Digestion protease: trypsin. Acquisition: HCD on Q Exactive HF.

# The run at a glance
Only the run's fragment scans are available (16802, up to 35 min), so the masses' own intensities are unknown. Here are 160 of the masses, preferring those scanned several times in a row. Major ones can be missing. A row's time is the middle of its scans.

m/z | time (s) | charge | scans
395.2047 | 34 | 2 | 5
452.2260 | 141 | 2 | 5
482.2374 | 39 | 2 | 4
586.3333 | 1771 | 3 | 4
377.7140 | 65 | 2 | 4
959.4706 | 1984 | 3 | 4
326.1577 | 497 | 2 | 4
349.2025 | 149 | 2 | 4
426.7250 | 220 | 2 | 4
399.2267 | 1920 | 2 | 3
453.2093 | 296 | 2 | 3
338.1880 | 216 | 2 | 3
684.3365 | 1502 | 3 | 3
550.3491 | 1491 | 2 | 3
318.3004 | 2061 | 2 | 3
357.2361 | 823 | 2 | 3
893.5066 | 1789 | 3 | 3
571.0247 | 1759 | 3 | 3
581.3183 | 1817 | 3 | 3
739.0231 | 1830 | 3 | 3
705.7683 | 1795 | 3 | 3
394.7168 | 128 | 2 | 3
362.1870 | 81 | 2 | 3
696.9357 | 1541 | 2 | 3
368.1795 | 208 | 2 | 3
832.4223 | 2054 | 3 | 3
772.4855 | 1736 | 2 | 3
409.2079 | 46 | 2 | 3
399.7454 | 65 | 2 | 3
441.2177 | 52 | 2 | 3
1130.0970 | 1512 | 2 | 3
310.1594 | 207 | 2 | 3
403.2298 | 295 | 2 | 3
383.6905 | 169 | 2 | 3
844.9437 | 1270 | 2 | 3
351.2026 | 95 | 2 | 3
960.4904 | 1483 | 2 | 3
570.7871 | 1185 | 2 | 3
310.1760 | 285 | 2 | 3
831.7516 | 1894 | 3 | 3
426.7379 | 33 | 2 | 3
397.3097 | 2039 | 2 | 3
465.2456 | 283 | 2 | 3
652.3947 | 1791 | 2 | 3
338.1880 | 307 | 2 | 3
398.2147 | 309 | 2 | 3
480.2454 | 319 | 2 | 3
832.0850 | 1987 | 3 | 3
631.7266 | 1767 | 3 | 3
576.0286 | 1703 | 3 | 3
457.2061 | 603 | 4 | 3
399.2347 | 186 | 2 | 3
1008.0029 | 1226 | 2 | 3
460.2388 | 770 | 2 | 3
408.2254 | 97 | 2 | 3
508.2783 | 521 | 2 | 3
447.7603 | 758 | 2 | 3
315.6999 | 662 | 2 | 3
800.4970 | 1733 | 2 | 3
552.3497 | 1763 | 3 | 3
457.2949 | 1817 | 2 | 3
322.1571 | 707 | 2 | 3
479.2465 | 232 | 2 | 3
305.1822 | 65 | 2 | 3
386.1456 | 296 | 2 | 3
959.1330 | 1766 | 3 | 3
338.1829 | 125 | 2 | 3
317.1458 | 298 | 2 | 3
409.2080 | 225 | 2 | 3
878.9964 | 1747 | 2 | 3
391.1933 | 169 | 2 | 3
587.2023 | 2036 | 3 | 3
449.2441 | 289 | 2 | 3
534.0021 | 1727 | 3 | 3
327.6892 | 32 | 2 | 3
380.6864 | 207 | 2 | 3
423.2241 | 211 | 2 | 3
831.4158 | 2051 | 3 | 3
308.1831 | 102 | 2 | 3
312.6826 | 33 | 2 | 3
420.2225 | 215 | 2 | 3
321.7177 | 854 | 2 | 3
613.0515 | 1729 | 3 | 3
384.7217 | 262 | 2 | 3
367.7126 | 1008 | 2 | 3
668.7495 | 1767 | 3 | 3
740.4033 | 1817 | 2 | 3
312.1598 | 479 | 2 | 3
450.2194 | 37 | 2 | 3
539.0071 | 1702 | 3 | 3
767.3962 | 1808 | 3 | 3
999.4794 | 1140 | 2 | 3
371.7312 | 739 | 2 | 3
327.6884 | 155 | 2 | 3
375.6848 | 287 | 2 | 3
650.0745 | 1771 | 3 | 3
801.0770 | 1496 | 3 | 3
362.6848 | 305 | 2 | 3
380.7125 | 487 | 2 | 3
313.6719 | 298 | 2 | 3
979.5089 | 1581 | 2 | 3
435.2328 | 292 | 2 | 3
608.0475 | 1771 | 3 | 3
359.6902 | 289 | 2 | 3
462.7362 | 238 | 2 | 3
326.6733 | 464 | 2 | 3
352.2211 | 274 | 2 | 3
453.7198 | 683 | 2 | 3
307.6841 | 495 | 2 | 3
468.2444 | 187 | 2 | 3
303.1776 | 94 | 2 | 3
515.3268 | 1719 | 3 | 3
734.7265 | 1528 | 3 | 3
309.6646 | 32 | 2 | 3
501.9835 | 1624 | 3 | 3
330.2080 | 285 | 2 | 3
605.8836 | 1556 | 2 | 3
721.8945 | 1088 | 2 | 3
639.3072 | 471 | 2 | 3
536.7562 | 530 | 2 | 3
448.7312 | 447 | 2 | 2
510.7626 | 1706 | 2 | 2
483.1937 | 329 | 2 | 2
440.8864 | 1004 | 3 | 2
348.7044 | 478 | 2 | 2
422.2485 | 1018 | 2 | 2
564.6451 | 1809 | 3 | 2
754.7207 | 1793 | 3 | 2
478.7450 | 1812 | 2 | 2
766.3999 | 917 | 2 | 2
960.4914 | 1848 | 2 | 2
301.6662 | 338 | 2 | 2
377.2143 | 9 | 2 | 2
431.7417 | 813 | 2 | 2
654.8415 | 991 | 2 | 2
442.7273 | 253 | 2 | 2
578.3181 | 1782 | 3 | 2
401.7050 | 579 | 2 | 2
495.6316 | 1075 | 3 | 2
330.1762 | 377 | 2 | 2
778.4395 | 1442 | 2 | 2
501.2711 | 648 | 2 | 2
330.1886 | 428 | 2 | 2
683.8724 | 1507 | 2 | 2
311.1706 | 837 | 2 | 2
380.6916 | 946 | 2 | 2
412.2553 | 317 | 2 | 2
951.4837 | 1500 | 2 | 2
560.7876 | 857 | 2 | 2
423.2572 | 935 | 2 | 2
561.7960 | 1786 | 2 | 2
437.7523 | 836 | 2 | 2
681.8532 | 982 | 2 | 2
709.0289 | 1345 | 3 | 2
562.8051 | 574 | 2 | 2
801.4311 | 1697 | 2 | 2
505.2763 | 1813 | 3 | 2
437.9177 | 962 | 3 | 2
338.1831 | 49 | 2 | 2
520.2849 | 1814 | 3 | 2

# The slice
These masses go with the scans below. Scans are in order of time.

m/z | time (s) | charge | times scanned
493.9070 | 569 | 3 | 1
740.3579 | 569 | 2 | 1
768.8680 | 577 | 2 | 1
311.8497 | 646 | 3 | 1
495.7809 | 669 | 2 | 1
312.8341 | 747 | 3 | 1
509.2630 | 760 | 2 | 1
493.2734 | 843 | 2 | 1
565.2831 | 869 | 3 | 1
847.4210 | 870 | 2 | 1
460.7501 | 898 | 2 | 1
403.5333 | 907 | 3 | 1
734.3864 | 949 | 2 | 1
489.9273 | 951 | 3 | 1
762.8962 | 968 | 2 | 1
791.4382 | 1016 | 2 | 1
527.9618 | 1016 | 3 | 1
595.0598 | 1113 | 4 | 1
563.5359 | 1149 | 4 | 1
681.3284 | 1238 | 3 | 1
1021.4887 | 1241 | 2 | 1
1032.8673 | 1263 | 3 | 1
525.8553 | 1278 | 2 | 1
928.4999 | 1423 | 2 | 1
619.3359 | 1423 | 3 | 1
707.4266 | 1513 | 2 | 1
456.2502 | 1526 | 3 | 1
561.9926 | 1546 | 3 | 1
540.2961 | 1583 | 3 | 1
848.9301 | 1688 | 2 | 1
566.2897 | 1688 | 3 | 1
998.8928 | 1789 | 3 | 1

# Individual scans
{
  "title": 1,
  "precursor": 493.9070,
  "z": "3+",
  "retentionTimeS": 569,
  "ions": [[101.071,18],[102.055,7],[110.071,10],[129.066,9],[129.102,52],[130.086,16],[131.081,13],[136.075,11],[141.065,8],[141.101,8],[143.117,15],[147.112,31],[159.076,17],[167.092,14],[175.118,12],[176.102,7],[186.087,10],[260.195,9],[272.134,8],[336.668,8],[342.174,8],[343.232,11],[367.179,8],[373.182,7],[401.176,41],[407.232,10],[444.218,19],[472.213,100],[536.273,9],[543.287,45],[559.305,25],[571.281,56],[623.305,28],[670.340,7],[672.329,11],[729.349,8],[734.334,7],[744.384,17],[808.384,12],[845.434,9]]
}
Peak labels: 147.112 -> y1 +K | 260.195 -> y2 +L | 407.232 -> y3 +M[Oxidation] | 536.273 -> y4 +E | 623.305 -> y5 +S | 808.384 -> y7 +GQ | 272.134 -> b2 +RD | 401.176 -> b3 +E | 472.213 -> b4 +A | 571.281 -> b5 +V | 672.329 -> b6 +T | 336.668 -> b6^2+ | 729.349 -> b7 +G | 129.102 -> y1-H2O | 130.086 -> y1-NH3 | 343.232 -> y3-CH4SO | 559.305 -> y5-CH4SO | 734.334 -> y6-NH3 | 367.179 -> y6-H2O^2+ | 744.384 -> y7-CH4SO | 845.434 -> y8-CH4SO | 373.182 -> a3 | 444.218 -> a4 | 543.287 -> a5 | 131.081 -> int TG-CO | 141.065 -> int TG-H2O | 159.076 -> int TG | 186.087 -> int GQ | 101.071 -> imm. Q | 102.055 -> imm. E
Candidate: RDEAVTGQSEM[Oxidation]LK
Chance of being right: 0.99

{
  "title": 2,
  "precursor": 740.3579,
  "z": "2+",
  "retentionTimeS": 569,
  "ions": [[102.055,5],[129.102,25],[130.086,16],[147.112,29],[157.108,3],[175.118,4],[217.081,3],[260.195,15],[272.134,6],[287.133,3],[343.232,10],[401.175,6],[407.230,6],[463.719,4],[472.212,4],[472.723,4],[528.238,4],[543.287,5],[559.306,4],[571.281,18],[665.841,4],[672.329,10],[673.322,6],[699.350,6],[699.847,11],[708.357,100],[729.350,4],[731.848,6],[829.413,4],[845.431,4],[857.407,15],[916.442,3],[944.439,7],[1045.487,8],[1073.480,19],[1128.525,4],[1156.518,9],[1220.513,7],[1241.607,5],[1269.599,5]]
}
The same neutral mass as scan 1, in a different charge state and at about the same time. Recurring here: that scan's b3, b4, b5, b6, b7, y1, y2 and y3.
Peak labels: 147.112 -> y1 +K | 260.195 -> y2 +L | 407.230 -> y3 +M[Oxidation] | 272.134 -> b2 +RD | 401.175 -> b3 +E | 472.212 -> b4 +A | 571.281 -> b5 +V | 672.329 -> b6 +T | 729.350 -> b7 +G | 857.407 -> b8 +Q | 944.439 -> b9 +S | 472.723 -> b9^2+ | 1073.480 -> b10 +E | 1220.513 -> b11 +M[Oxidation] | 129.102 -> y1-H2O | 130.086 -> y1-NH3 | 343.232 -> y3-CH4SO | 559.306 -> y5-CH4SO | 845.431 -> y8-CH4SO | 463.719 -> b9-H2O^2+ | 528.238 -> b10-H2O^2+ | 1156.518 -> b11-CH4SO | 1269.599 -> b12-CH4SO | 543.287 -> a5 | 829.413 -> a8 | 916.442 -> a9 | 1045.487 -> a10 | 708.357 -> prec-CH4SO^2+ | 731.848 -> prec-NH3^2+ | 217.081 -> int SE | 287.133 -> int TGQ | 102.055 -> imm. E
Candidate: RDEAVTGQSEM[Oxidation]LK
Chance of being right: 0.99

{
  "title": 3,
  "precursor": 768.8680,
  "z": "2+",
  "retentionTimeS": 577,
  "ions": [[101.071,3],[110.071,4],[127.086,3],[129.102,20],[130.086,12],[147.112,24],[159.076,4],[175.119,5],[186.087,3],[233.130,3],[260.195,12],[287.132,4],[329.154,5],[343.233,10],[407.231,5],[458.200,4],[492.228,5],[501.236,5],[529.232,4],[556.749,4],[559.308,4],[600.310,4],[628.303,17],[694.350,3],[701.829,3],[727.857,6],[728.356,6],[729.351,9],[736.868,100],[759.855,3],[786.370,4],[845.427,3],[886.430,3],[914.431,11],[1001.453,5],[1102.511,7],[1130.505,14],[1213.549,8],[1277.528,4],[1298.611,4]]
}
Against scan 2, this peptide measures about 57.02 Da heavier. Recurring here: scan 2's y1, y2 and y3. Moved by the same mass: that scan's b2 to 329.154, b3 to 458.200, b4 to 529.232, b5 to 628.303, b6 to 729.351.
Peak labels: 147.112 -> y1 +K | 260.195 -> y2 +L | 407.231 -> y3 +M[Oxidation] | 329.154 -> b2 +[Carbamidomethyl]-RD | 458.200 -> b3 +E | 529.232 -> b4 +A | 628.303 -> b5 +V | 729.351 -> b6 +T | 786.370 -> b7 +G | 914.431 -> b8 +Q | 1001.453 -> b9 +S | 501.236 -> b9^2+ | 1130.505 -> b10 +E | 1277.528 -> b11 +M[Oxidation] | 129.102 -> y1-H2O | 130.086 -> y1-NH3 | 343.233 -> y3-CH4SO | 559.308 -> y5-CH4SO | 845.427 -> y8-CH4SO | 492.228 -> b9-H2O^2+ | 556.749 -> b10-H2O^2+ | 600.310 -> a5 | 886.430 -> a8 | 1102.511 -> a10 | 736.868 -> prec-CH4SO^2+ | 759.855 -> prec-H2O^2+ | 159.076 -> int TG | 186.087 -> int GQ | 287.132 -> int TGQ | 101.071 -> imm. Q
Candidate: [Carbamidomethyl]-RDEAVTGQSEM[Oxidation]LK
Chance of being right: 0.60
Close rivals: RD[Carbamidomethyl]EAVTGQSEM[Oxidation]LK (prob. 0.10)
Same sequence; the site is what is uncertain.

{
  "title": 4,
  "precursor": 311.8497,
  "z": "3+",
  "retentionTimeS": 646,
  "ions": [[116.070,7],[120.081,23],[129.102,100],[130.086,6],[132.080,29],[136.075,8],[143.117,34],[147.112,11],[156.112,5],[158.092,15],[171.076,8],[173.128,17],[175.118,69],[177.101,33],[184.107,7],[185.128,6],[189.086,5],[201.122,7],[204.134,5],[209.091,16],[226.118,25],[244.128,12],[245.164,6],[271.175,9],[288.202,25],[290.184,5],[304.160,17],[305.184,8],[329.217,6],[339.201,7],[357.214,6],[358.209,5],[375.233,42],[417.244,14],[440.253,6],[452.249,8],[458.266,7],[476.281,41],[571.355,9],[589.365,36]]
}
Peak labels: 175.118 -> y1 +R | 288.202 -> y2 +L | 375.233 -> y3 +S | 476.281 -> y4 +T | 589.365 -> y5 +L | 158.092 -> y1-NH3 | 271.175 -> y2-NH3 | 358.209 -> y3-NH3 | 571.355 -> y5-H2O | 440.253 -> b4-H2O | 189.086 -> a2 | 357.214 -> int DKL
Candidate: TDKLTSLR
Chance of being right: 0.99

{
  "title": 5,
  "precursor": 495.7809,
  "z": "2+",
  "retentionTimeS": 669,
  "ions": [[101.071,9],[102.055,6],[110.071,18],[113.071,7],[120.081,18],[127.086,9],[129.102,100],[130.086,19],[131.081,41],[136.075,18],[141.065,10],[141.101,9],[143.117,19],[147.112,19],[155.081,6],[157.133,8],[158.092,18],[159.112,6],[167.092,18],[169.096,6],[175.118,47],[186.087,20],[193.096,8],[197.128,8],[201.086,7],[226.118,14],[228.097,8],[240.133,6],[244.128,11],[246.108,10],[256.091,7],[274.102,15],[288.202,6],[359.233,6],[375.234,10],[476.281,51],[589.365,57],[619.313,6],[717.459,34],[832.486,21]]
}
Compared with scan 4, this peptide measures about 57.02 Da heavier. Shared peaks include scan 4's y1, y2, y3, y4 and y5.
Peak labels: 175.118 -> y1 +R | 288.202 -> y2 +L | 375.234 -> y3 +S | 476.281 -> y4 +T | 589.365 -> y5 +L | 717.459 -> y6 +K | 359.233 -> y6^2+ | 832.486 -> y7 +D | 274.102 -> b2 +[Carbamidomethyl]-TD | 158.092 -> y1-NH3 | 256.091 -> b2-H2O | 131.081 -> a1 | 246.108 -> a2 | 244.128 -> int DK
Candidate: [Carbamidomethyl]-TDKLTSLR
Chance of being right: 0.90

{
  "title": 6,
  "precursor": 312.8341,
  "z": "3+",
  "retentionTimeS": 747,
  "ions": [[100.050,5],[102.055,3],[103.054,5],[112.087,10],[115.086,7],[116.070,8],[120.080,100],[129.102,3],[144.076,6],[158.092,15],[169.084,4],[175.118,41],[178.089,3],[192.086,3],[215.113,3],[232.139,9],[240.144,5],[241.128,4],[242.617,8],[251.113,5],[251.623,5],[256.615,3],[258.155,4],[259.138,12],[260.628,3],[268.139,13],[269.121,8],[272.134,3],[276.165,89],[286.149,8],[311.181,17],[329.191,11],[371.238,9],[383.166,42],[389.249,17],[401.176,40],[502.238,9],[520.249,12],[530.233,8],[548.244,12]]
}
Peak labels: 175.118 -> y1 +R | 276.165 -> y2 +T | 389.249 -> y3 +L | 286.149 -> b2 +ER | 401.176 -> b3 +D | 548.244 -> b4 +F | 158.092 -> y1-NH3 | 259.138 -> y2-NH3 | 371.238 -> y3-H2O | 268.139 -> b2-H2O | 269.121 -> b2-NH3 | 383.166 -> b3-H2O | 192.086 -> b3-H2O^2+ | 530.233 -> b4-H2O | 102.055 -> a1 | 258.155 -> a2 | 520.249 -> a4 | 272.134 -> int RD | 112.087 -> imm. R-NH3 | 120.080 -> imm. F
Candidate: ERDFLTR
Chance of being right: 0.99

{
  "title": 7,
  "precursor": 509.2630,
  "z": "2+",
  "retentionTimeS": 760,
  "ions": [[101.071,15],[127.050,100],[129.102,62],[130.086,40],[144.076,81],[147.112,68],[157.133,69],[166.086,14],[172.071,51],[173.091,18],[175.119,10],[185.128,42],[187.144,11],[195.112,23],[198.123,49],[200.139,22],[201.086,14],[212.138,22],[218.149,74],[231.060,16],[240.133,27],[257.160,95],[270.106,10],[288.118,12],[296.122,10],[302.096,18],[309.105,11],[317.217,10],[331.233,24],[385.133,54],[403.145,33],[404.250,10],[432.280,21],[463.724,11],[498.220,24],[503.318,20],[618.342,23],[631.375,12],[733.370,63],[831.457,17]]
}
Peak labels: 147.112 -> y1 +K | 218.149 -> y2 +A | 331.233 -> y3 +I | 432.280 -> y4 +T | 503.318 -> y5 +A | 618.342 -> y6 +D | 733.370 -> y7 +D | 172.071 -> b1 +[Carbamidomethyl]-N | 129.102 -> y1-H2O | 130.086 -> y1-NH3 | 200.139 -> y2-H2O | 144.076 -> a1 | 257.160 -> a2 | 157.133 -> int IA-CO | 173.091 -> int AT | 185.128 -> int IA | 231.060 -> int DD | 270.106 -> int DAT-H2O | 288.118 -> int DAT | 302.096 -> int DDA | 403.145 -> int DDAT
Candidate: [Carbamidomethyl]-NLDDATIAK
Chance of being right: 0.90

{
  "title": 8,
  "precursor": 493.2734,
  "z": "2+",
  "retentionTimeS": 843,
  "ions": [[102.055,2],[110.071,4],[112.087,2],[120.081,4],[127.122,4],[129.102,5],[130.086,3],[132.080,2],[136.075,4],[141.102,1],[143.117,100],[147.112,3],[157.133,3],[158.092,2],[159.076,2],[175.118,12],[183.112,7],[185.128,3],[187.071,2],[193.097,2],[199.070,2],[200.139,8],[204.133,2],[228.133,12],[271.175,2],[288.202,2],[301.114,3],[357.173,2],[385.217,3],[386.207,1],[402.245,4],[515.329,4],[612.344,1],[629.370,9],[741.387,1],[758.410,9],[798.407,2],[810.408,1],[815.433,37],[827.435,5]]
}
Peak labels: 175.118 -> y1 +R | 288.202 -> y2 +I | 402.245 -> y3 +N | 515.329 -> y4 +I | 629.370 -> y5 +N | 758.410 -> y6 +E | 815.433 -> y7 +G | 228.133 -> b2 +[Carbamidomethyl]-IG | 357.173 -> b3 +E | 158.092 -> y1-NH3 | 271.175 -> y2-NH3 | 385.217 -> y3-NH3 | 612.344 -> y5-NH3 | 741.387 -> y6-NH3 | 798.407 -> y7-NH3 | 143.117 -> a1 | 200.139 -> a2 | 159.076 -> int GE-CO | 187.071 -> int GE | 301.114 -> int GEN | 102.055 -> imm. E | 112.087 -> imm. R-NH3
Candidate: [Carbamidomethyl]-IGENINIR
Chance of being right: 0.85

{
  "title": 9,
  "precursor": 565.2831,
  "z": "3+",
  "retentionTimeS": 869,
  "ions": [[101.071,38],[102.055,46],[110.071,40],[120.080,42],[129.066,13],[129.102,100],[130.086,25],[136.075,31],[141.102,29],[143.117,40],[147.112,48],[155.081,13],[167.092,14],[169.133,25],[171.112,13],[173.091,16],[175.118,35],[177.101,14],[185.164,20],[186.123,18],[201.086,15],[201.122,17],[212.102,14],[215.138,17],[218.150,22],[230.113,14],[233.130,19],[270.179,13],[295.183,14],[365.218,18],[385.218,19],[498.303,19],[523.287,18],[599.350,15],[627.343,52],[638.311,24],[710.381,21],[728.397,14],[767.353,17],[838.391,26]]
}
Peak labels: 147.112 -> y1 +K | 218.150 -> y2 +A | 365.218 -> y3 +F | 523.287 -> y5 +GT | 638.311 -> y6 +D | 767.353 -> y7 +E | 838.391 -> y8 +A | 385.218 -> b3 +LRD | 498.303 -> b4 +L | 627.343 -> b5 +E | 728.397 -> b6 +T | 129.102 -> y1-H2O | 130.086 -> y1-NH3 | 201.122 -> y2-NH3 | 710.381 -> b6-H2O | 599.350 -> a5 | 101.071 -> imm. Q | 102.055 -> imm. E | 120.080 -> imm. F
Candidate: LRDLETQAEDGTFAK
Chance of being right: 0.99

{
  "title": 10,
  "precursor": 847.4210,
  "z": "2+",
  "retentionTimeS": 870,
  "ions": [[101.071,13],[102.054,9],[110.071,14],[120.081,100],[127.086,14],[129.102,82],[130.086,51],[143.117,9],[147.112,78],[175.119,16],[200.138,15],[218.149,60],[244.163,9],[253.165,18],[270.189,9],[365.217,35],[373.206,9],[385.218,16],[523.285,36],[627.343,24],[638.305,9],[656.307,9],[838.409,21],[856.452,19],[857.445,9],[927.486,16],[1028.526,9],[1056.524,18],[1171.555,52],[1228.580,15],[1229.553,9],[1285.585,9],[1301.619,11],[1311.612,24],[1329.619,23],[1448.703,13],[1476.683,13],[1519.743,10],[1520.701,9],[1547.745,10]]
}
The same neutral mass as scan 9, at another charge and at about the same time. The peaks in common include that scan's b3, b5, y1, y2, y3, y5 and y6.
Peak labels: 147.112 -> y1 +K | 218.149 -> y2 +A | 365.217 -> y3 +F | 523.285 -> y5 +GT | 638.305 -> y6 +D | 270.189 -> b2 +LR | 385.218 -> b3 +D | 627.343 -> b5 +LE | 856.452 -> b7 +TQ | 927.486 -> b8 +A | 1056.524 -> b9 +E | 1171.555 -> b10 +D | 1228.580 -> b11 +G | 1329.619 -> b12 +T | 1476.683 -> b13 +F | 1547.745 -> b14 +A | 129.102 -> y1-H2O | 130.086 -> y1-NH3 | 200.138 -> y2-H2O | 253.165 -> b2-NH3 | 1311.612 -> b12-H2O | 656.307 -> b12-H2O^2+ | 1028.526 -> a9 | 1301.619 -> a12 | 1448.703 -> a13 | 101.071 -> imm. Q | 102.054 -> imm. E | 120.081 -> imm. F
Candidate: LRDLETQAEDGTFAK
Chance of being right: 0.99

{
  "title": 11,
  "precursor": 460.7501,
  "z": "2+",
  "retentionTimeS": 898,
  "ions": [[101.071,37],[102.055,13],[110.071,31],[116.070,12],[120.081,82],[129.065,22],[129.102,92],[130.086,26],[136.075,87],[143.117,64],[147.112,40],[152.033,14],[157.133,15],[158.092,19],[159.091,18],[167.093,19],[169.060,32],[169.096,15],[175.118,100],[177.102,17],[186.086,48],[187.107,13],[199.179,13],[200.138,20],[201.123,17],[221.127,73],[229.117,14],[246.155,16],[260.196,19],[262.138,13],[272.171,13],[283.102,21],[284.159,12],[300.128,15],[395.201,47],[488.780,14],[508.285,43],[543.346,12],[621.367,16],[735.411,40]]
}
Peak labels: 175.118 -> y1 +R | 395.201 -> y3 +GY | 508.285 -> y4 +L | 621.367 -> y5 +L | 735.411 -> y6 +N | 186.086 -> b2 +GQ | 300.128 -> b3 +N | 169.060 -> b2-NH3 | 283.102 -> b3-NH3 | 158.092 -> a2 | 101.071 -> imm. Q | 136.075 -> imm. Y
Candidate: GQNLLGYR
Chance of being right: 0.85

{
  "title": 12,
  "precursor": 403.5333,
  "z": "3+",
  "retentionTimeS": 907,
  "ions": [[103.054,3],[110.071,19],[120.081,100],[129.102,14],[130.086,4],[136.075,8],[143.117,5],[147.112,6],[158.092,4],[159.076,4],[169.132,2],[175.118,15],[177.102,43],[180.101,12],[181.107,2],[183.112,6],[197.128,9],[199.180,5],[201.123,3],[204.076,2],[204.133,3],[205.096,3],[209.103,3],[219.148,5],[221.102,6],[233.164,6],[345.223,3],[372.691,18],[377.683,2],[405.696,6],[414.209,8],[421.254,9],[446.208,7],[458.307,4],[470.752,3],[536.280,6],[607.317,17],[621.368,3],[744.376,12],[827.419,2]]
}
Peak labels: 175.118 -> y1 +R | 421.254 -> y3 +FV | 536.280 -> y4 +D | 607.317 -> y5 +A | 744.376 -> y6 +H | 372.691 -> y6^2+ | 446.208 -> y7^2+ +M[Oxidation] | 205.096 -> b2 +GF | 158.092 -> y1-NH3 | 414.209 -> y7-CH4SO^2+ | 177.102 -> a2 | 181.107 -> int HA-CO | 209.103 -> int HA | 110.071 -> imm. H | 120.081 -> imm. F
Candidate: GFIM[Oxidation]HADFVR
Chance of being right: 0.99

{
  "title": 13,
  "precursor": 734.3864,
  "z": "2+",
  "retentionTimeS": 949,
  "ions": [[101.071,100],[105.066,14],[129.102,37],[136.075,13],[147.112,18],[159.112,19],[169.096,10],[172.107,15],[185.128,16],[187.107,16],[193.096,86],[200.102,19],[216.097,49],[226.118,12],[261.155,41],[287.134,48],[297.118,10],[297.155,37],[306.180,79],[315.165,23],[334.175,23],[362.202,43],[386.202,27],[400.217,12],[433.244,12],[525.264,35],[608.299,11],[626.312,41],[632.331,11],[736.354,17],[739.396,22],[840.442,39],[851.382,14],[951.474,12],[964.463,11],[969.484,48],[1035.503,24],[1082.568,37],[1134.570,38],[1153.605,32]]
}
Peak labels: 147.112 -> y1 +K | 261.155 -> y2 +N | 362.202 -> y3 +T | 525.264 -> y4 +Y | 626.312 -> y5 +T | 739.396 -> y6 +L | 840.442 -> y7 +T | 969.484 -> y8 +E | 1082.568 -> y9 +L | 1153.605 -> y10 +A | 187.107 -> b2 +VS | 315.165 -> b3 +Q | 386.202 -> b4 +A | 129.102 -> y1-H2O | 608.299 -> y5-H2O | 951.474 -> y8-H2O | 632.331 -> y11-H2O^2+ | 169.096 -> b2-H2O | 297.155 -> b3-H2O | 159.112 -> a2 | 172.107 -> int QA-CO | 185.128 -> int AL | 200.102 -> int QA | 216.097 -> int SQ | 287.134 -> int SQA | 400.217 -> int SQAL | 101.071 -> imm. Q | 136.075 -> imm. Y
Candidate: VSQALETLTYTNK
Chance of being right: 0.99

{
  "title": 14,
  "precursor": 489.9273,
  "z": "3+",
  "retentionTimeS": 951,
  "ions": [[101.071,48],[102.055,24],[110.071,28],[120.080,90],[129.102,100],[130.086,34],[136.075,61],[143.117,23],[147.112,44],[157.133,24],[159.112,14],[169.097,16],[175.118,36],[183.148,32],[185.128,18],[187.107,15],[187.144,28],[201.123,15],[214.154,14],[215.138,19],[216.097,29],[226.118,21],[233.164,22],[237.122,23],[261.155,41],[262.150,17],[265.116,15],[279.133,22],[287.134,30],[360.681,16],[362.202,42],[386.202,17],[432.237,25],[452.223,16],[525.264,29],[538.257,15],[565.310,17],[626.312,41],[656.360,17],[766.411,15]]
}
The same neutral mass as scan 13, in a different charge state and at about the same time. Recurring here: that scan's b2, b4, y1, y2, y3, y4 and y5.
Peak labels: 147.112 -> y1 +K | 261.155 -> y2 +N | 362.202 -> y3 +T | 525.264 -> y4 +Y | 626.312 -> y5 +T | 187.107 -> b2 +VS | 386.202 -> b4 +QA | 129.102 -> y1-H2O | 130.086 -> y1-NH3 | 169.097 -> b2-H2O | 159.112 -> a2 | 287.134 -> int SQA | 101.071 -> imm. Q | 102.055 -> imm. E | 136.075 -> imm. Y
Candidate: VSQALETLTYTNK
Chance of being right: 0.99

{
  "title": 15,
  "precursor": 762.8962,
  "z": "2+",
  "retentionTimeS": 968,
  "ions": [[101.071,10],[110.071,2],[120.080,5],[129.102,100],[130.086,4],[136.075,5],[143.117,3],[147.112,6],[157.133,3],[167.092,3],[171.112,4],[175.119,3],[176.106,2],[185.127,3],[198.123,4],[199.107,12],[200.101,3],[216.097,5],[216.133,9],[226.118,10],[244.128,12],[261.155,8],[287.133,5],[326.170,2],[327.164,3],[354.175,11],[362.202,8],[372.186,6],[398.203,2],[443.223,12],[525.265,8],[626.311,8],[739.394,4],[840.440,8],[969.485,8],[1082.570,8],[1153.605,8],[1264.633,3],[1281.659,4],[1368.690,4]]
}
Against scan 14, the neutral mass is about 57.02 Da heavier. Shared peaks include that scan's y1, y2, y3, y4 and y5. Shifted by that mass: scan 14's b2 to 244.128, b4 to 443.223.
Peak labels: 147.112 -> y1 +K | 261.155 -> y2 +N | 362.202 -> y3 +T | 525.265 -> y4 +Y | 626.311 -> y5 +T | 739.394 -> y6 +L | 840.440 -> y7 +T | 969.485 -> y8 +E | 1082.570 -> y9 +L | 1153.605 -> y10 +A | 1281.659 -> y11 +Q | 1368.690 -> y12 +S | 244.128 -> b2 +[Carbamidomethyl]-VS | 372.186 -> b3 +Q | 443.223 -> b4 +A | 1264.633 -> b11 | 130.086 -> y1-NH3 | 226.118 -> b2-H2O | 354.175 -> b3-H2O | 129.102 -> a1 | 216.133 -> a2 | 157.133 -> int AL-CO | 185.127 -> int AL | 200.101 -> int QA | 216.097 -> int SQ | 287.133 -> int SQA | 101.071 -> imm. Q | 136.075 -> imm. Y
Candidate: [Carbamidomethyl]-VSQALETLTYTNK
Chance of being right: 0.85

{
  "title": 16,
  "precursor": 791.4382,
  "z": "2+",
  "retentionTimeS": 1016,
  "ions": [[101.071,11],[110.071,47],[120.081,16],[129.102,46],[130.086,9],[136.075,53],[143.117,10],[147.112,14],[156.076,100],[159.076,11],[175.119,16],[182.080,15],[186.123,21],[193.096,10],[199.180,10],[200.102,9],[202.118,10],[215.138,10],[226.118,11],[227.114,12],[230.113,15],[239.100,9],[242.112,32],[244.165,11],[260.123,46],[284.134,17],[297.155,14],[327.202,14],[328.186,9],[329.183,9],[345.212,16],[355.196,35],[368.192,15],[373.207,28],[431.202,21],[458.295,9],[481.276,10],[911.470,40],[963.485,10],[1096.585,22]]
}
Peak labels: 156.076 -> y1 +H | 227.114 -> y2 +A | 284.134 -> y3 +G | 431.202 -> y4 +F | 911.470 -> y9 | 1096.585 -> y11 +GK | 159.076 -> b2 +TG | 260.123 -> b3 +T | 373.207 -> b4 +L | 242.112 -> b3-H2O | 355.196 -> b4-H2O | 345.212 -> a4 | 186.123 -> int GK | 200.102 -> int QA | 215.138 -> int TL | 226.118 -> int PQ | 297.155 -> int PQA | 368.192 -> int PQAA | 481.276 -> int PQAAI | 101.071 -> imm. Q | 110.071 -> imm. H | 120.081 -> imm. F
Candidate: TGTLIGKPQAAIFGAH
Chance of being right: 0.99

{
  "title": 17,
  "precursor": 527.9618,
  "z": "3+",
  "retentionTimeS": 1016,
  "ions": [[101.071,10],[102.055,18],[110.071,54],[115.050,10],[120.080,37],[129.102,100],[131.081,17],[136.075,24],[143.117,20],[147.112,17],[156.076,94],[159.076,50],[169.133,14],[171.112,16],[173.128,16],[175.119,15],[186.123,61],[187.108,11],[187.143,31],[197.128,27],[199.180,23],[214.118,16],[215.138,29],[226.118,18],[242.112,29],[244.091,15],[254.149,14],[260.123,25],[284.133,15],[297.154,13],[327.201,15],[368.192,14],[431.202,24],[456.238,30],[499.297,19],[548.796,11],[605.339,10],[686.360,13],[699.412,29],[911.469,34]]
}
The same neutral mass as scan 16, in a different charge state and at about the same time. The peaks in common include that scan's b2, b3, y1, y3, y4 and y9.
Peak labels: 156.076 -> y1 +H | 284.133 -> y3 +GA | 431.202 -> y4 +F | 686.360 -> y7 +AAI | 911.469 -> y9 +PQ | 456.238 -> y9^2+ | 548.796 -> y11^2+ +GK | 605.339 -> y12^2+ +I | 159.076 -> b2 +TG | 260.123 -> b3 +T | 242.112 -> b3-H2O | 327.201 -> b7-H2O^2+ | 131.081 -> a2 | 143.117 -> int IG-CO | 171.112 -> int IG | 186.123 -> int GK | 187.143 -> int TL-CO | 197.128 -> int TL-H2O | 215.138 -> int TL | 226.118 -> int PQ | 297.154 -> int PQA | 368.192 -> int PQAA | 101.071 -> imm. Q | 110.071 -> imm. H | 120.080 -> imm. F
Candidate: TGTLIGKPQAAIFGAH
Chance of being right: 0.99

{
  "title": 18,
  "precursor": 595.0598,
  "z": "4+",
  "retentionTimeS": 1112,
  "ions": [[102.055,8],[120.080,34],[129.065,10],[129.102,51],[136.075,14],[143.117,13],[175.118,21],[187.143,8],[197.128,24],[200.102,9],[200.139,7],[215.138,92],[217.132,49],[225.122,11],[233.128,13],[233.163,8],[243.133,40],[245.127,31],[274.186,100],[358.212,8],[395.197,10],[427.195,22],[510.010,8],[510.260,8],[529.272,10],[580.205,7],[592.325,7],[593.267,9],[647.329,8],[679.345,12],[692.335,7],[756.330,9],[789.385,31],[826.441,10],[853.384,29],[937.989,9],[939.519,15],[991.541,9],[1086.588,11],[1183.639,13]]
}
Peak labels: 175.118 -> y1 +R | 274.186 -> y2 +V | 593.267 -> y5 +GM[Oxidation]D | 756.330 -> y6 +Y | 853.384 -> y7 +P | 427.195 -> y7^2+ | 679.345 -> y17^3+ | 243.133 -> b2 +EI | 529.272 -> y5-CH4SO | 692.335 -> y6-CH4SO | 789.385 -> y7-CH4SO | 395.197 -> y7-CH4SO^2+ | 225.122 -> b2-H2O | 102.055 -> a1 | 215.138 -> a2 | 197.128 -> int VP | 217.132 -> int PF-CO | 245.127 -> int PF | 358.212 -> int PFI | 580.205 -> int PYGM[Oxidation]D | 120.080 -> imm. F | 136.075 -> imm. Y
Candidate: EIVPFIIRPDESKPYGM[Oxidation]DVR
Chance of being right: 0.90

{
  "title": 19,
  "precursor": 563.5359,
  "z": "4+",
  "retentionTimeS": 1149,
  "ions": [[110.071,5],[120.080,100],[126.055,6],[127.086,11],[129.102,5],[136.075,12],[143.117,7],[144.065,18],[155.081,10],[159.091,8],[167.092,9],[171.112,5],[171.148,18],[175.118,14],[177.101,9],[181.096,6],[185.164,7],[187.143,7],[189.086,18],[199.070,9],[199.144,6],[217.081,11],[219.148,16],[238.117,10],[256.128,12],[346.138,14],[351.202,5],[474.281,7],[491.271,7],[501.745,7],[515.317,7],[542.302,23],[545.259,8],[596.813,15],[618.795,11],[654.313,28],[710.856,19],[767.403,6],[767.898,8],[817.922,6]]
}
Peak labels: 175.118 -> y1 +R | 542.302 -> y6 | 501.745 -> y9^2+ +H[Carbamidomethyl]EH | 545.259 -> y10^2+ +S | 618.795 -> y11^2+ +F | 654.313 -> y12^2+ +A | 710.856 -> y13^2+ +I | 767.403 -> y14^2+ +L | 817.922 -> y15^2+ +T | 217.081 -> b2 +DT | 199.070 -> b2-H2O | 346.138 -> b3-H2O | 189.086 -> a2 | 127.086 -> int GP-CO | 155.081 -> int GP | 238.117 -> int GPT-H2O | 256.128 -> int GPT | 110.071 -> imm. H | 120.080 -> imm. F | 767.898 -> y14^2+ isotope
Candidate: DTFVGPTLIAFSH[Carbamidomethyl]EHPGAAAR
Chance of being right: 0.35
Close rivals: DTFVGPTLIAFSHEH[Carbamidomethyl]PGAAAR (prob. 0.35)
Same sequence; the site is what is uncertain.

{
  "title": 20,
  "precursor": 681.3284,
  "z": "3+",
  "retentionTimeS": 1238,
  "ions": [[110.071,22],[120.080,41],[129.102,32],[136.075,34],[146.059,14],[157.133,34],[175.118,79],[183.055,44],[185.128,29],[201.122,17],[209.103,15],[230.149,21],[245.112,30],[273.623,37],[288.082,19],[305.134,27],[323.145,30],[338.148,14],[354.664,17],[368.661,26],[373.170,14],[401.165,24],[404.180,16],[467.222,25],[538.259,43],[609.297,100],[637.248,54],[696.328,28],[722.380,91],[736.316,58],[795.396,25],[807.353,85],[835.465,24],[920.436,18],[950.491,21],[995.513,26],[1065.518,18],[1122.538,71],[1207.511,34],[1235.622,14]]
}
Peak labels: 175.118 -> y1 +R | 467.222 -> y3 +YE | 538.259 -> y4 +A | 609.297 -> y5 +A | 722.380 -> y6 +L | 835.465 -> y7 +I | 950.491 -> y8 +D | 1065.518 -> y9 +D | 1122.538 -> y10 +G | 1235.622 -> y11 +I | 209.103 -> b2 +HA | 323.145 -> b3 +N | 637.248 -> b6 +PC[Carbamidomethyl]G | 736.316 -> b7 +V | 368.661 -> b7^2+ | 807.353 -> b8 +A | 404.180 -> b8^2+ | 920.436 -> b9 +I | 1207.511 -> b12 +GDD | 305.134 -> b3-H2O | 157.133 -> int AI-CO | 185.128 -> int AI | 288.082 -> int GDD | 401.165 -> int IGDD | 110.071 -> imm. H | 136.075 -> imm. Y
Candidate: HANPC[Carbamidomethyl]GVAIGDDILAAYER
Chance of being right: 0.99

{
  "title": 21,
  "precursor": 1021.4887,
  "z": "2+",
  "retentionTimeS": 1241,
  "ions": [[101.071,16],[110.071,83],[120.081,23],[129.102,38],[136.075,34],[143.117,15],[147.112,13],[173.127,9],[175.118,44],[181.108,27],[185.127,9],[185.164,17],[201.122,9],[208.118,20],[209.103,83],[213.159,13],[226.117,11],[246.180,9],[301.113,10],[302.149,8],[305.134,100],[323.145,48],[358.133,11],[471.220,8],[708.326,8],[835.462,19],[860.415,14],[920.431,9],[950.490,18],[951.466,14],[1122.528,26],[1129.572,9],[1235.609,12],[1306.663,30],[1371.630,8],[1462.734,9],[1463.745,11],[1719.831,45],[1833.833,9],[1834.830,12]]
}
The same neutral mass as scan 20, in a different charge state and at about the same time. Recurring here: that scan's b2, b3, b9, y1, y7, y8, y10 and y11.
Peak labels: 175.118 -> y1 +R | 835.462 -> y7 | 950.490 -> y8 +D | 1122.528 -> y10 +GD | 1235.609 -> y11 +I | 1306.663 -> y12 +A | 1462.734 -> y14 +GV | 1719.831 -> y16 +PC[Carbamidomethyl] | 860.415 -> y16^2+ | 209.103 -> b2 +HA | 323.145 -> b3 +N | 920.431 -> b9 | 305.134 -> b3-H2O | 708.326 -> b14-H2O^2+ | 181.108 -> a2 | 185.127 -> int AI | 110.071 -> imm. H | 136.075 -> imm. Y | 1463.745 -> y14 isotope
Candidate: HANPC[Carbamidomethyl]GVAIGDDILAAYER
Chance of being right: 0.99

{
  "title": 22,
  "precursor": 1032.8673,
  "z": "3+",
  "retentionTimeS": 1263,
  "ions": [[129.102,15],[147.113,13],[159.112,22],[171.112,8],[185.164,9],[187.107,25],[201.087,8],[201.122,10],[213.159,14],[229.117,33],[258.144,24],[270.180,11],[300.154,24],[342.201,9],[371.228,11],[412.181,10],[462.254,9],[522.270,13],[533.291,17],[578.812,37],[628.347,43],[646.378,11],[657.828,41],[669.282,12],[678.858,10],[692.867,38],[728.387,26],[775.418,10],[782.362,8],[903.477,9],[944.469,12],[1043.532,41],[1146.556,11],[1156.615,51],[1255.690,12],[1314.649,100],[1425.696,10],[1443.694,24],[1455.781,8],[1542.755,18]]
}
Peak labels: 147.113 -> y1 +K | 462.254 -> y4 +DTV | 533.291 -> y5 +A | 646.378 -> y6 +I | 775.418 -> y7 +E | 903.477 -> y8 +Q | 1146.556 -> y10 +NE | 1314.649 -> y12 +PA | 657.828 -> y12^2+ | 1443.694 -> y13 +E | 1542.755 -> y14 +V | 187.107 -> b2 +SV | 258.144 -> b3 +A | 371.228 -> b4 +L | 944.469 -> b9 | 1043.532 -> b10 +V | 522.270 -> b10^2+ | 1156.615 -> b11 +L | 578.812 -> b11^2+ | 1255.690 -> b12 +V | 628.347 -> b12^2+ | 692.867 -> b13^2+ +E | 728.387 -> b14^2+ +A | 129.102 -> y1-H2O | 159.112 -> a2 | 171.112 -> int VA | 185.164 -> int VL-CO | 201.087 -> int EA | 201.122 -> int TV | 213.159 -> int VL | 229.117 -> int LD | 270.180 -> int AVV | 300.154 -> int ALD | 342.201 -> int LVE | 412.181 -> int EPAN | 669.282 -> int PANEQE
Candidate: SVALDTNKDVLVEAVVEPANEQEIADTVK
Chance of being right: 0.99

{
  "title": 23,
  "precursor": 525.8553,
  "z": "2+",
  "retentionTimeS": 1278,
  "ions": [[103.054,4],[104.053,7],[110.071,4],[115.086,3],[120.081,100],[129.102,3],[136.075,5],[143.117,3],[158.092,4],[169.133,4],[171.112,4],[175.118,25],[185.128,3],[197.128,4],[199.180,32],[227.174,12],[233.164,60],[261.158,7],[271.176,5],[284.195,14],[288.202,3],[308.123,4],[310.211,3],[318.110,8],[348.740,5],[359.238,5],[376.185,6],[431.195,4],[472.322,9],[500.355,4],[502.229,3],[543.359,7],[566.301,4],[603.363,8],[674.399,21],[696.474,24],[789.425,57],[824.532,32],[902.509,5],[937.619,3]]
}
Peak labels: 175.118 -> y1 +R | 500.355 -> y4 +LLV | 696.474 -> y6 +PV | 348.740 -> y6^2+ | 824.532 -> y8 +GA | 937.619 -> y9 +L | 227.174 -> b2 +LL | 284.195 -> b3 +G | 158.092 -> y1-NH3 | 199.180 -> a2 | 310.211 -> int PVL
Candidate: LLGAPVLLVR
Chance of being right: 0.95

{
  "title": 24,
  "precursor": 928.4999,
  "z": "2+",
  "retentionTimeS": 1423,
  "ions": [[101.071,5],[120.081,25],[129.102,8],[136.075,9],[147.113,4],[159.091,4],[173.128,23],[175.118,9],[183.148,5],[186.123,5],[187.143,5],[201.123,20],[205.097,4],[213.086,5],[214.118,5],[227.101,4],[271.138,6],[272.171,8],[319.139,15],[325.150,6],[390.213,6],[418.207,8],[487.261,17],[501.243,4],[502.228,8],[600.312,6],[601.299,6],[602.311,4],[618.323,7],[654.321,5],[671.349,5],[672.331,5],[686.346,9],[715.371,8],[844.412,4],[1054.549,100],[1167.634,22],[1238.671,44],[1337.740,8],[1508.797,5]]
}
Peak labels: 175.118 -> y1 +R | 272.171 -> y2 +P | 487.261 -> y4 +NT | 715.371 -> y6 +LD | 844.412 -> y7 +E | 1054.549 -> y9 +PL | 1167.634 -> y10 +L | 1238.671 -> y11 +A | 1337.740 -> y12 +V | 1508.797 -> y14 +GN | 201.123 -> b2 +TV | 618.323 -> b6 | 501.243 -> b5-H2O | 502.228 -> b5-NH3 | 600.312 -> b6-H2O | 601.299 -> b6-NH3 | 671.349 -> b7-H2O | 672.331 -> b7-NH3 | 173.128 -> a2 | 186.123 -> int NV-CO | 205.097 -> int FG | 214.118 -> int NV | 271.138 -> int GNV | 319.139 -> int FGN | 418.207 -> int VFGN | 120.081 -> imm. F
Candidate: TVFGNVALPLELDNTPR
Chance of being right: 0.99

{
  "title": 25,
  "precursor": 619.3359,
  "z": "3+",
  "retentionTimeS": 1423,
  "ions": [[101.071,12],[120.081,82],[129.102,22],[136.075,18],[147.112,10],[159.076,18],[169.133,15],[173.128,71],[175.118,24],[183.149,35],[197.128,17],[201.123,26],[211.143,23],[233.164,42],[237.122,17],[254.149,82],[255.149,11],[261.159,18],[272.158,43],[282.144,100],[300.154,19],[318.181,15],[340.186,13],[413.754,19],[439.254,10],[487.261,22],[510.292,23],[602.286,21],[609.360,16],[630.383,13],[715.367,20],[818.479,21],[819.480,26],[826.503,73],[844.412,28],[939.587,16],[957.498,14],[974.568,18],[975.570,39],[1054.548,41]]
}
The same neutral mass as scan 24, in a different charge state and at about the same time. The peaks in common include scan 24's b2, y1, y4, y6, y7 and y9.
Peak labels: 175.118 -> y1 +R | 487.261 -> y4 +NTP | 602.286 -> y5 +D | 715.367 -> y6 +L | 844.412 -> y7 +E | 957.498 -> y8 +L | 1054.548 -> y9 +P | 201.123 -> b2 +TV | 173.128 -> a2 | 340.186 -> int PLE | 120.081 -> imm. F
Candidate: TVFGNVALPLELDNTPR
Chance of being right: 0.99

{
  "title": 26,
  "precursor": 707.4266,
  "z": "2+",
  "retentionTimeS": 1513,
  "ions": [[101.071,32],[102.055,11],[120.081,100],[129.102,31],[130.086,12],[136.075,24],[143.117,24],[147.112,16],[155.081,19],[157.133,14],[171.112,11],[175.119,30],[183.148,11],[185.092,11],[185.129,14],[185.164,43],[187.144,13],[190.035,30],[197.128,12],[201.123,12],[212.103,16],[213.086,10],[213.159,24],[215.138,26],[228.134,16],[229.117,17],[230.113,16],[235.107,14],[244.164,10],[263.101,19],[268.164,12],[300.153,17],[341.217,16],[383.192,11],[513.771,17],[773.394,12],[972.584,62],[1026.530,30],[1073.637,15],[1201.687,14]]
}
Peak labels: 175.119 -> y1 +R | 972.584 -> y8 | 1073.637 -> y9 +T | 1201.687 -> y10 +Q | 213.159 -> b2 +IV | 341.217 -> b3 +Q | 185.164 -> a2 | 101.071 -> imm. Q | 102.055 -> imm. E | 120.081 -> imm. F
Candidate: IVQTPFVELVLR
Chance of being right: 0.90

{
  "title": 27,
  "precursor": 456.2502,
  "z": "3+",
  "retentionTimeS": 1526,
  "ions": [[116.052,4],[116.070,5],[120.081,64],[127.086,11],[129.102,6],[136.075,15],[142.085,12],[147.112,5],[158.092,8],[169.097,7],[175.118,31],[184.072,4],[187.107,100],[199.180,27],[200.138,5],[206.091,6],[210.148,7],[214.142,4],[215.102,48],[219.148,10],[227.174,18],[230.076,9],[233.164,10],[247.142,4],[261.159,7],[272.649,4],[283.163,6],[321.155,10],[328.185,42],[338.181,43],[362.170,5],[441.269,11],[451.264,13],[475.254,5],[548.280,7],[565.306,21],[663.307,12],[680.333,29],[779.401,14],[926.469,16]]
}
Peak labels: 175.118 -> y1 +R | 338.181 -> y2 +Y | 451.264 -> y3 +I | 565.306 -> y4 +N | 680.333 -> y5 +D | 779.401 -> y6 +V | 926.469 -> y7 +F | 215.102 -> b2 +DV | 328.185 -> b3 +L | 441.269 -> b4 +L | 158.092 -> y1-NH3 | 321.155 -> y2-NH3 | 548.280 -> y4-NH3 | 663.307 -> y5-NH3 | 187.107 -> a2 | 199.180 -> int LL-CO | 219.148 -> int FV-CO | 227.174 -> int LL | 230.076 -> int DN | 233.164 -> int LF-CO | 247.142 -> int FV | 261.159 -> int LF | 362.170 -> int FVD | 475.254 -> int LFVD | 120.081 -> imm. F | 136.075 -> imm. Y
Candidate: DVLLFVDNIYR
Chance of being right: 0.99

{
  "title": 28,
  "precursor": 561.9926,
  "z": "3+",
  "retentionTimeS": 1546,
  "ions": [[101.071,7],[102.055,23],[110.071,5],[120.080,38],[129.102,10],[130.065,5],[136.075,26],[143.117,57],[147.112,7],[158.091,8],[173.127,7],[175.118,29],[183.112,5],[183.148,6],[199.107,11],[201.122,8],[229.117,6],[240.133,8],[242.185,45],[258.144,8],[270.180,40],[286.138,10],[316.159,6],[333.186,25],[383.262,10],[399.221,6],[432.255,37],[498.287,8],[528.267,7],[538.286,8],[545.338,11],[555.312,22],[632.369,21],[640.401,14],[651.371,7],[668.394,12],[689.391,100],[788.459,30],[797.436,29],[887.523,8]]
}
Peak labels: 175.118 -> y1 +R | 333.186 -> y3 +GT | 432.255 -> y4 +V | 545.338 -> y5 +L | 632.369 -> y6 +S | 689.391 -> y7 +G | 788.459 -> y8 +V | 887.523 -> y9 +V | 270.180 -> b2 +[Carbamidomethyl]-LV | 383.262 -> b3 +L | 498.287 -> b4 +D | 555.312 -> b5 +G | 668.394 -> b6 +I | 797.436 -> b7 +E | 158.091 -> y1-NH3 | 316.159 -> y3-NH3 | 143.117 -> a1 | 242.185 -> a2 | 640.401 -> a6 | 173.127 -> int SL-CO | 183.112 -> int SL-H2O | 201.122 -> int SL | 229.117 -> int LD | 240.133 -> int GSL-H2O | 258.144 -> int GSL | 286.138 -> int LDG | 399.221 -> int LDGI | 102.055 -> imm. E
Candidate: [Carbamidomethyl]-LVLDGIEVVGSLVGTR
Chance of being right: 0.70

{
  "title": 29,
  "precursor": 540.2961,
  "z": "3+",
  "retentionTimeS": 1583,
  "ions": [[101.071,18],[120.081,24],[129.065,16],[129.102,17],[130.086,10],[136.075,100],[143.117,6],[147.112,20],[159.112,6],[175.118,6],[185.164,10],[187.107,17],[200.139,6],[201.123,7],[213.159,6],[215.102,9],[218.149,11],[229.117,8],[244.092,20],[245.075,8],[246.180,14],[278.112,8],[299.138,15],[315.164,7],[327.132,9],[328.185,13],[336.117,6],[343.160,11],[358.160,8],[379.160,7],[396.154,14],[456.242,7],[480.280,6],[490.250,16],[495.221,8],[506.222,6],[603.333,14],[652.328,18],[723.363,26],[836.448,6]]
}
Peak labels: 147.112 -> y1 +K | 218.149 -> y2 +A | 159.112 -> y3^2+ +V | 480.280 -> y4 +Y | 652.328 -> y6 +GD | 723.363 -> y7 +A | 836.448 -> y8 +I | 129.065 -> b2 +GA | 244.092 -> b3 +D | 343.160 -> b4 +V | 456.242 -> b5 +I | 129.102 -> y1-H2O | 130.086 -> y1-NH3 | 200.139 -> y2-H2O | 201.123 -> y2-NH3 | 101.071 -> a2 | 315.164 -> a4 | 185.164 -> int VI-CO | 187.107 -> int DV-CO | 213.159 -> int VI | 215.102 -> int DV | 229.117 -> int DL | 328.185 -> int DVI | 336.117 -> int GDY | 136.075 -> imm. Y
Candidate: GADVIVDLIAGDYVAK
Chance of being right: 0.90

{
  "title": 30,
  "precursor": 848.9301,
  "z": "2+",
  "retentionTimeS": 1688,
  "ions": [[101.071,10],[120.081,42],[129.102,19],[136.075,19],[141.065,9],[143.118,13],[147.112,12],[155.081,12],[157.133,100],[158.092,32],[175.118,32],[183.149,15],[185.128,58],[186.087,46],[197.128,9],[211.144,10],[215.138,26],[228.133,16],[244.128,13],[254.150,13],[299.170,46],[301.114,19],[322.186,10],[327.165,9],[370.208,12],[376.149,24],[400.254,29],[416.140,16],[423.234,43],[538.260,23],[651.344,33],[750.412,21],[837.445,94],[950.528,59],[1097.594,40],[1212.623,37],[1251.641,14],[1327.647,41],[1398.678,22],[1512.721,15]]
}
Peak labels: 175.118 -> y1 +R | 322.186 -> y2 +F | 423.234 -> y3 +T | 538.260 -> y4 +D | 651.344 -> y5 +L | 750.412 -> y6 +V | 837.445 -> y7 +S | 950.528 -> y8 +L | 1097.594 -> y9 +F | 1212.623 -> y10 +D | 1327.647 -> y11 +D | 1398.678 -> y12 +A | 1512.721 -> y13 +N | 185.128 -> b2 +AI | 299.170 -> b3 +N | 370.208 -> b4 +A | 158.092 -> y1-NH3 | 157.133 -> a2 | 186.087 -> int NA | 228.133 -> int IN | 301.114 -> int NAD | 416.140 -> int NADD | 120.081 -> imm. F
Candidate: AINADDFLSVLDTFR
Chance of being right: 0.99

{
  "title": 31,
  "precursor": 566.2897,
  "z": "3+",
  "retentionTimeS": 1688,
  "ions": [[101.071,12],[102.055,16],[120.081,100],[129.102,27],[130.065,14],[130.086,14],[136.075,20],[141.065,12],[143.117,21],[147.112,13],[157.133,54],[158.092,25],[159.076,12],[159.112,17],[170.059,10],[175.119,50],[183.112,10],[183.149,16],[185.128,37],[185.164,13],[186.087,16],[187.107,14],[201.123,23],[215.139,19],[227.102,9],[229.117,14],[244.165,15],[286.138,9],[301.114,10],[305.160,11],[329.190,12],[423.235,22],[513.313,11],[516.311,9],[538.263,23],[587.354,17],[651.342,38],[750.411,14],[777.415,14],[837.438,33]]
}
Same neutral mass as scan 30, at another charge and at about the same time. Shared peaks include that scan's b2, y1, y3, y4, y5, y6 and y7.
Peak labels: 175.119 -> y1 +R | 423.235 -> y3 +TF | 538.263 -> y4 +D | 651.342 -> y5 +L | 750.411 -> y6 +V | 837.438 -> y7 +S | 185.128 -> b2 +AI | 158.092 -> y1-NH3 | 305.160 -> y2-NH3 | 157.133 -> a2 | 159.112 -> int SV-CO | 183.112 -> int LS-H2O | 186.087 -> int NA | 187.107 -> int SV | 201.123 -> int LS | 229.117 -> int LD | 301.114 -> int NAD | 120.081 -> imm. F
Candidate: AINADDFLSVLDTFR
Chance of being right: 0.99

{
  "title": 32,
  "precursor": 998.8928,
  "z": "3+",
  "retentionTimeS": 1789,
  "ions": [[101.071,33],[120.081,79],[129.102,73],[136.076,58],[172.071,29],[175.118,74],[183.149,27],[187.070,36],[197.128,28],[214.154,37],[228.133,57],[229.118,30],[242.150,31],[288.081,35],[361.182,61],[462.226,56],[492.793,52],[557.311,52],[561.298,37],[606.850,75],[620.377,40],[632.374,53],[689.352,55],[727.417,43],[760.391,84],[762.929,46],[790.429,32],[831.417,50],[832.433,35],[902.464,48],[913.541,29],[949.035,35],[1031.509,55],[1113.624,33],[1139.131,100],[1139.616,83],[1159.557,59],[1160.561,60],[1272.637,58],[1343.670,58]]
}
Peak labels: 175.118 -> y1 +R | 361.182 -> y3 +GE | 462.226 -> y4 +T | 561.298 -> y5 +V | 689.352 -> y6 +Q | 760.391 -> y7 +A | 831.417 -> y8 +A | 902.464 -> y9 +A | 1031.509 -> y10 +E | 1159.557 -> y11 +Q | 1272.637 -> y12 +L | 1343.670 -> y13 +A | 1139.616 -> y22^2+ | 620.377 -> b6 | 187.070 -> int GE | 197.128 -> int VP | 214.154 -> int QL-CO | 228.133 -> int NI | 229.118 -> int EV | 242.150 -> int QL | 632.374 -> int PPNIPI | 101.071 -> imm. Q | 1160.561 -> y11 isotope
Candidate: VVPPNIPIPALAEVQLALQEAAAQVTGER
Chance of being right: 0.99

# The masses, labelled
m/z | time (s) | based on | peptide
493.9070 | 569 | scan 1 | RDEAVTGQSEM[Oxidation]LK
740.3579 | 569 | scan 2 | RDEAVTGQSEM[Oxidation]LK
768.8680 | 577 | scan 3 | [Carbamidomethyl]-RDEAVTGQSEM[Oxidation]LK (uncertain)
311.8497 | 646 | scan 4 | TDKLTSLR
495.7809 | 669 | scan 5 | [Carbamidomethyl]-TDKLTSLR
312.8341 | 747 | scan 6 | ERDFLTR
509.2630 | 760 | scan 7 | [Carbamidomethyl]-NLDDATIAK
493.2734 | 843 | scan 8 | [Carbamidomethyl]-IGENINIR
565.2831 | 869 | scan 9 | LRDLETQAEDGTFAK
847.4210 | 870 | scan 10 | LRDLETQAEDGTFAK
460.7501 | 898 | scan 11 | GQNLLGYR
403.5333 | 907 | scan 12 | GFIM[Oxidation]HADFVR
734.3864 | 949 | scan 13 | VSQALETLTYTNK
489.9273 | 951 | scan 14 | VSQALETLTYTNK
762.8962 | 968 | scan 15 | [Carbamidomethyl]-VSQALETLTYTNK
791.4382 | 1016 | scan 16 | TGTLIGKPQAAIFGAH
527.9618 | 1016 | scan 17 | TGTLIGKPQAAIFGAH
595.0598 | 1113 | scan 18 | EIVPFIIRPDESKPYGM[Oxidation]DVR
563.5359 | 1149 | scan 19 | DTFVGPTLIAFSH[Carbamidomethyl]EHPGAAAR (only a guess)
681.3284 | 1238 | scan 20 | HANPC[Carbamidomethyl]GVAIGDDILAAYER
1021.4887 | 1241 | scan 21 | HANPC[Carbamidomethyl]GVAIGDDILAAYER
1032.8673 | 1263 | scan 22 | SVALDTNKDVLVEAVVEPANEQEIADTVK
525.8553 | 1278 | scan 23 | LLGAPVLLVR
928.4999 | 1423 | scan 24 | TVFGNVALPLELDNTPR
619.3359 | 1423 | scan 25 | TVFGNVALPLELDNTPR
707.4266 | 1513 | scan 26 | IVQTPFVELVLR
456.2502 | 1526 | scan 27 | DVLLFVDNIYR
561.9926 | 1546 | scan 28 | [Carbamidomethyl]-LVLDGIEVVGSLVGTR (uncertain)
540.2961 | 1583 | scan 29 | GADVIVDLIAGDYVAK
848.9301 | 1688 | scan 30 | AINADDFLSVLDTFR
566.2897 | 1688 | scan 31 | AINADDFLSVLDTFR
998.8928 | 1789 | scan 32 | VVPPNIPIPALAEVQLALQEAAAQVTGER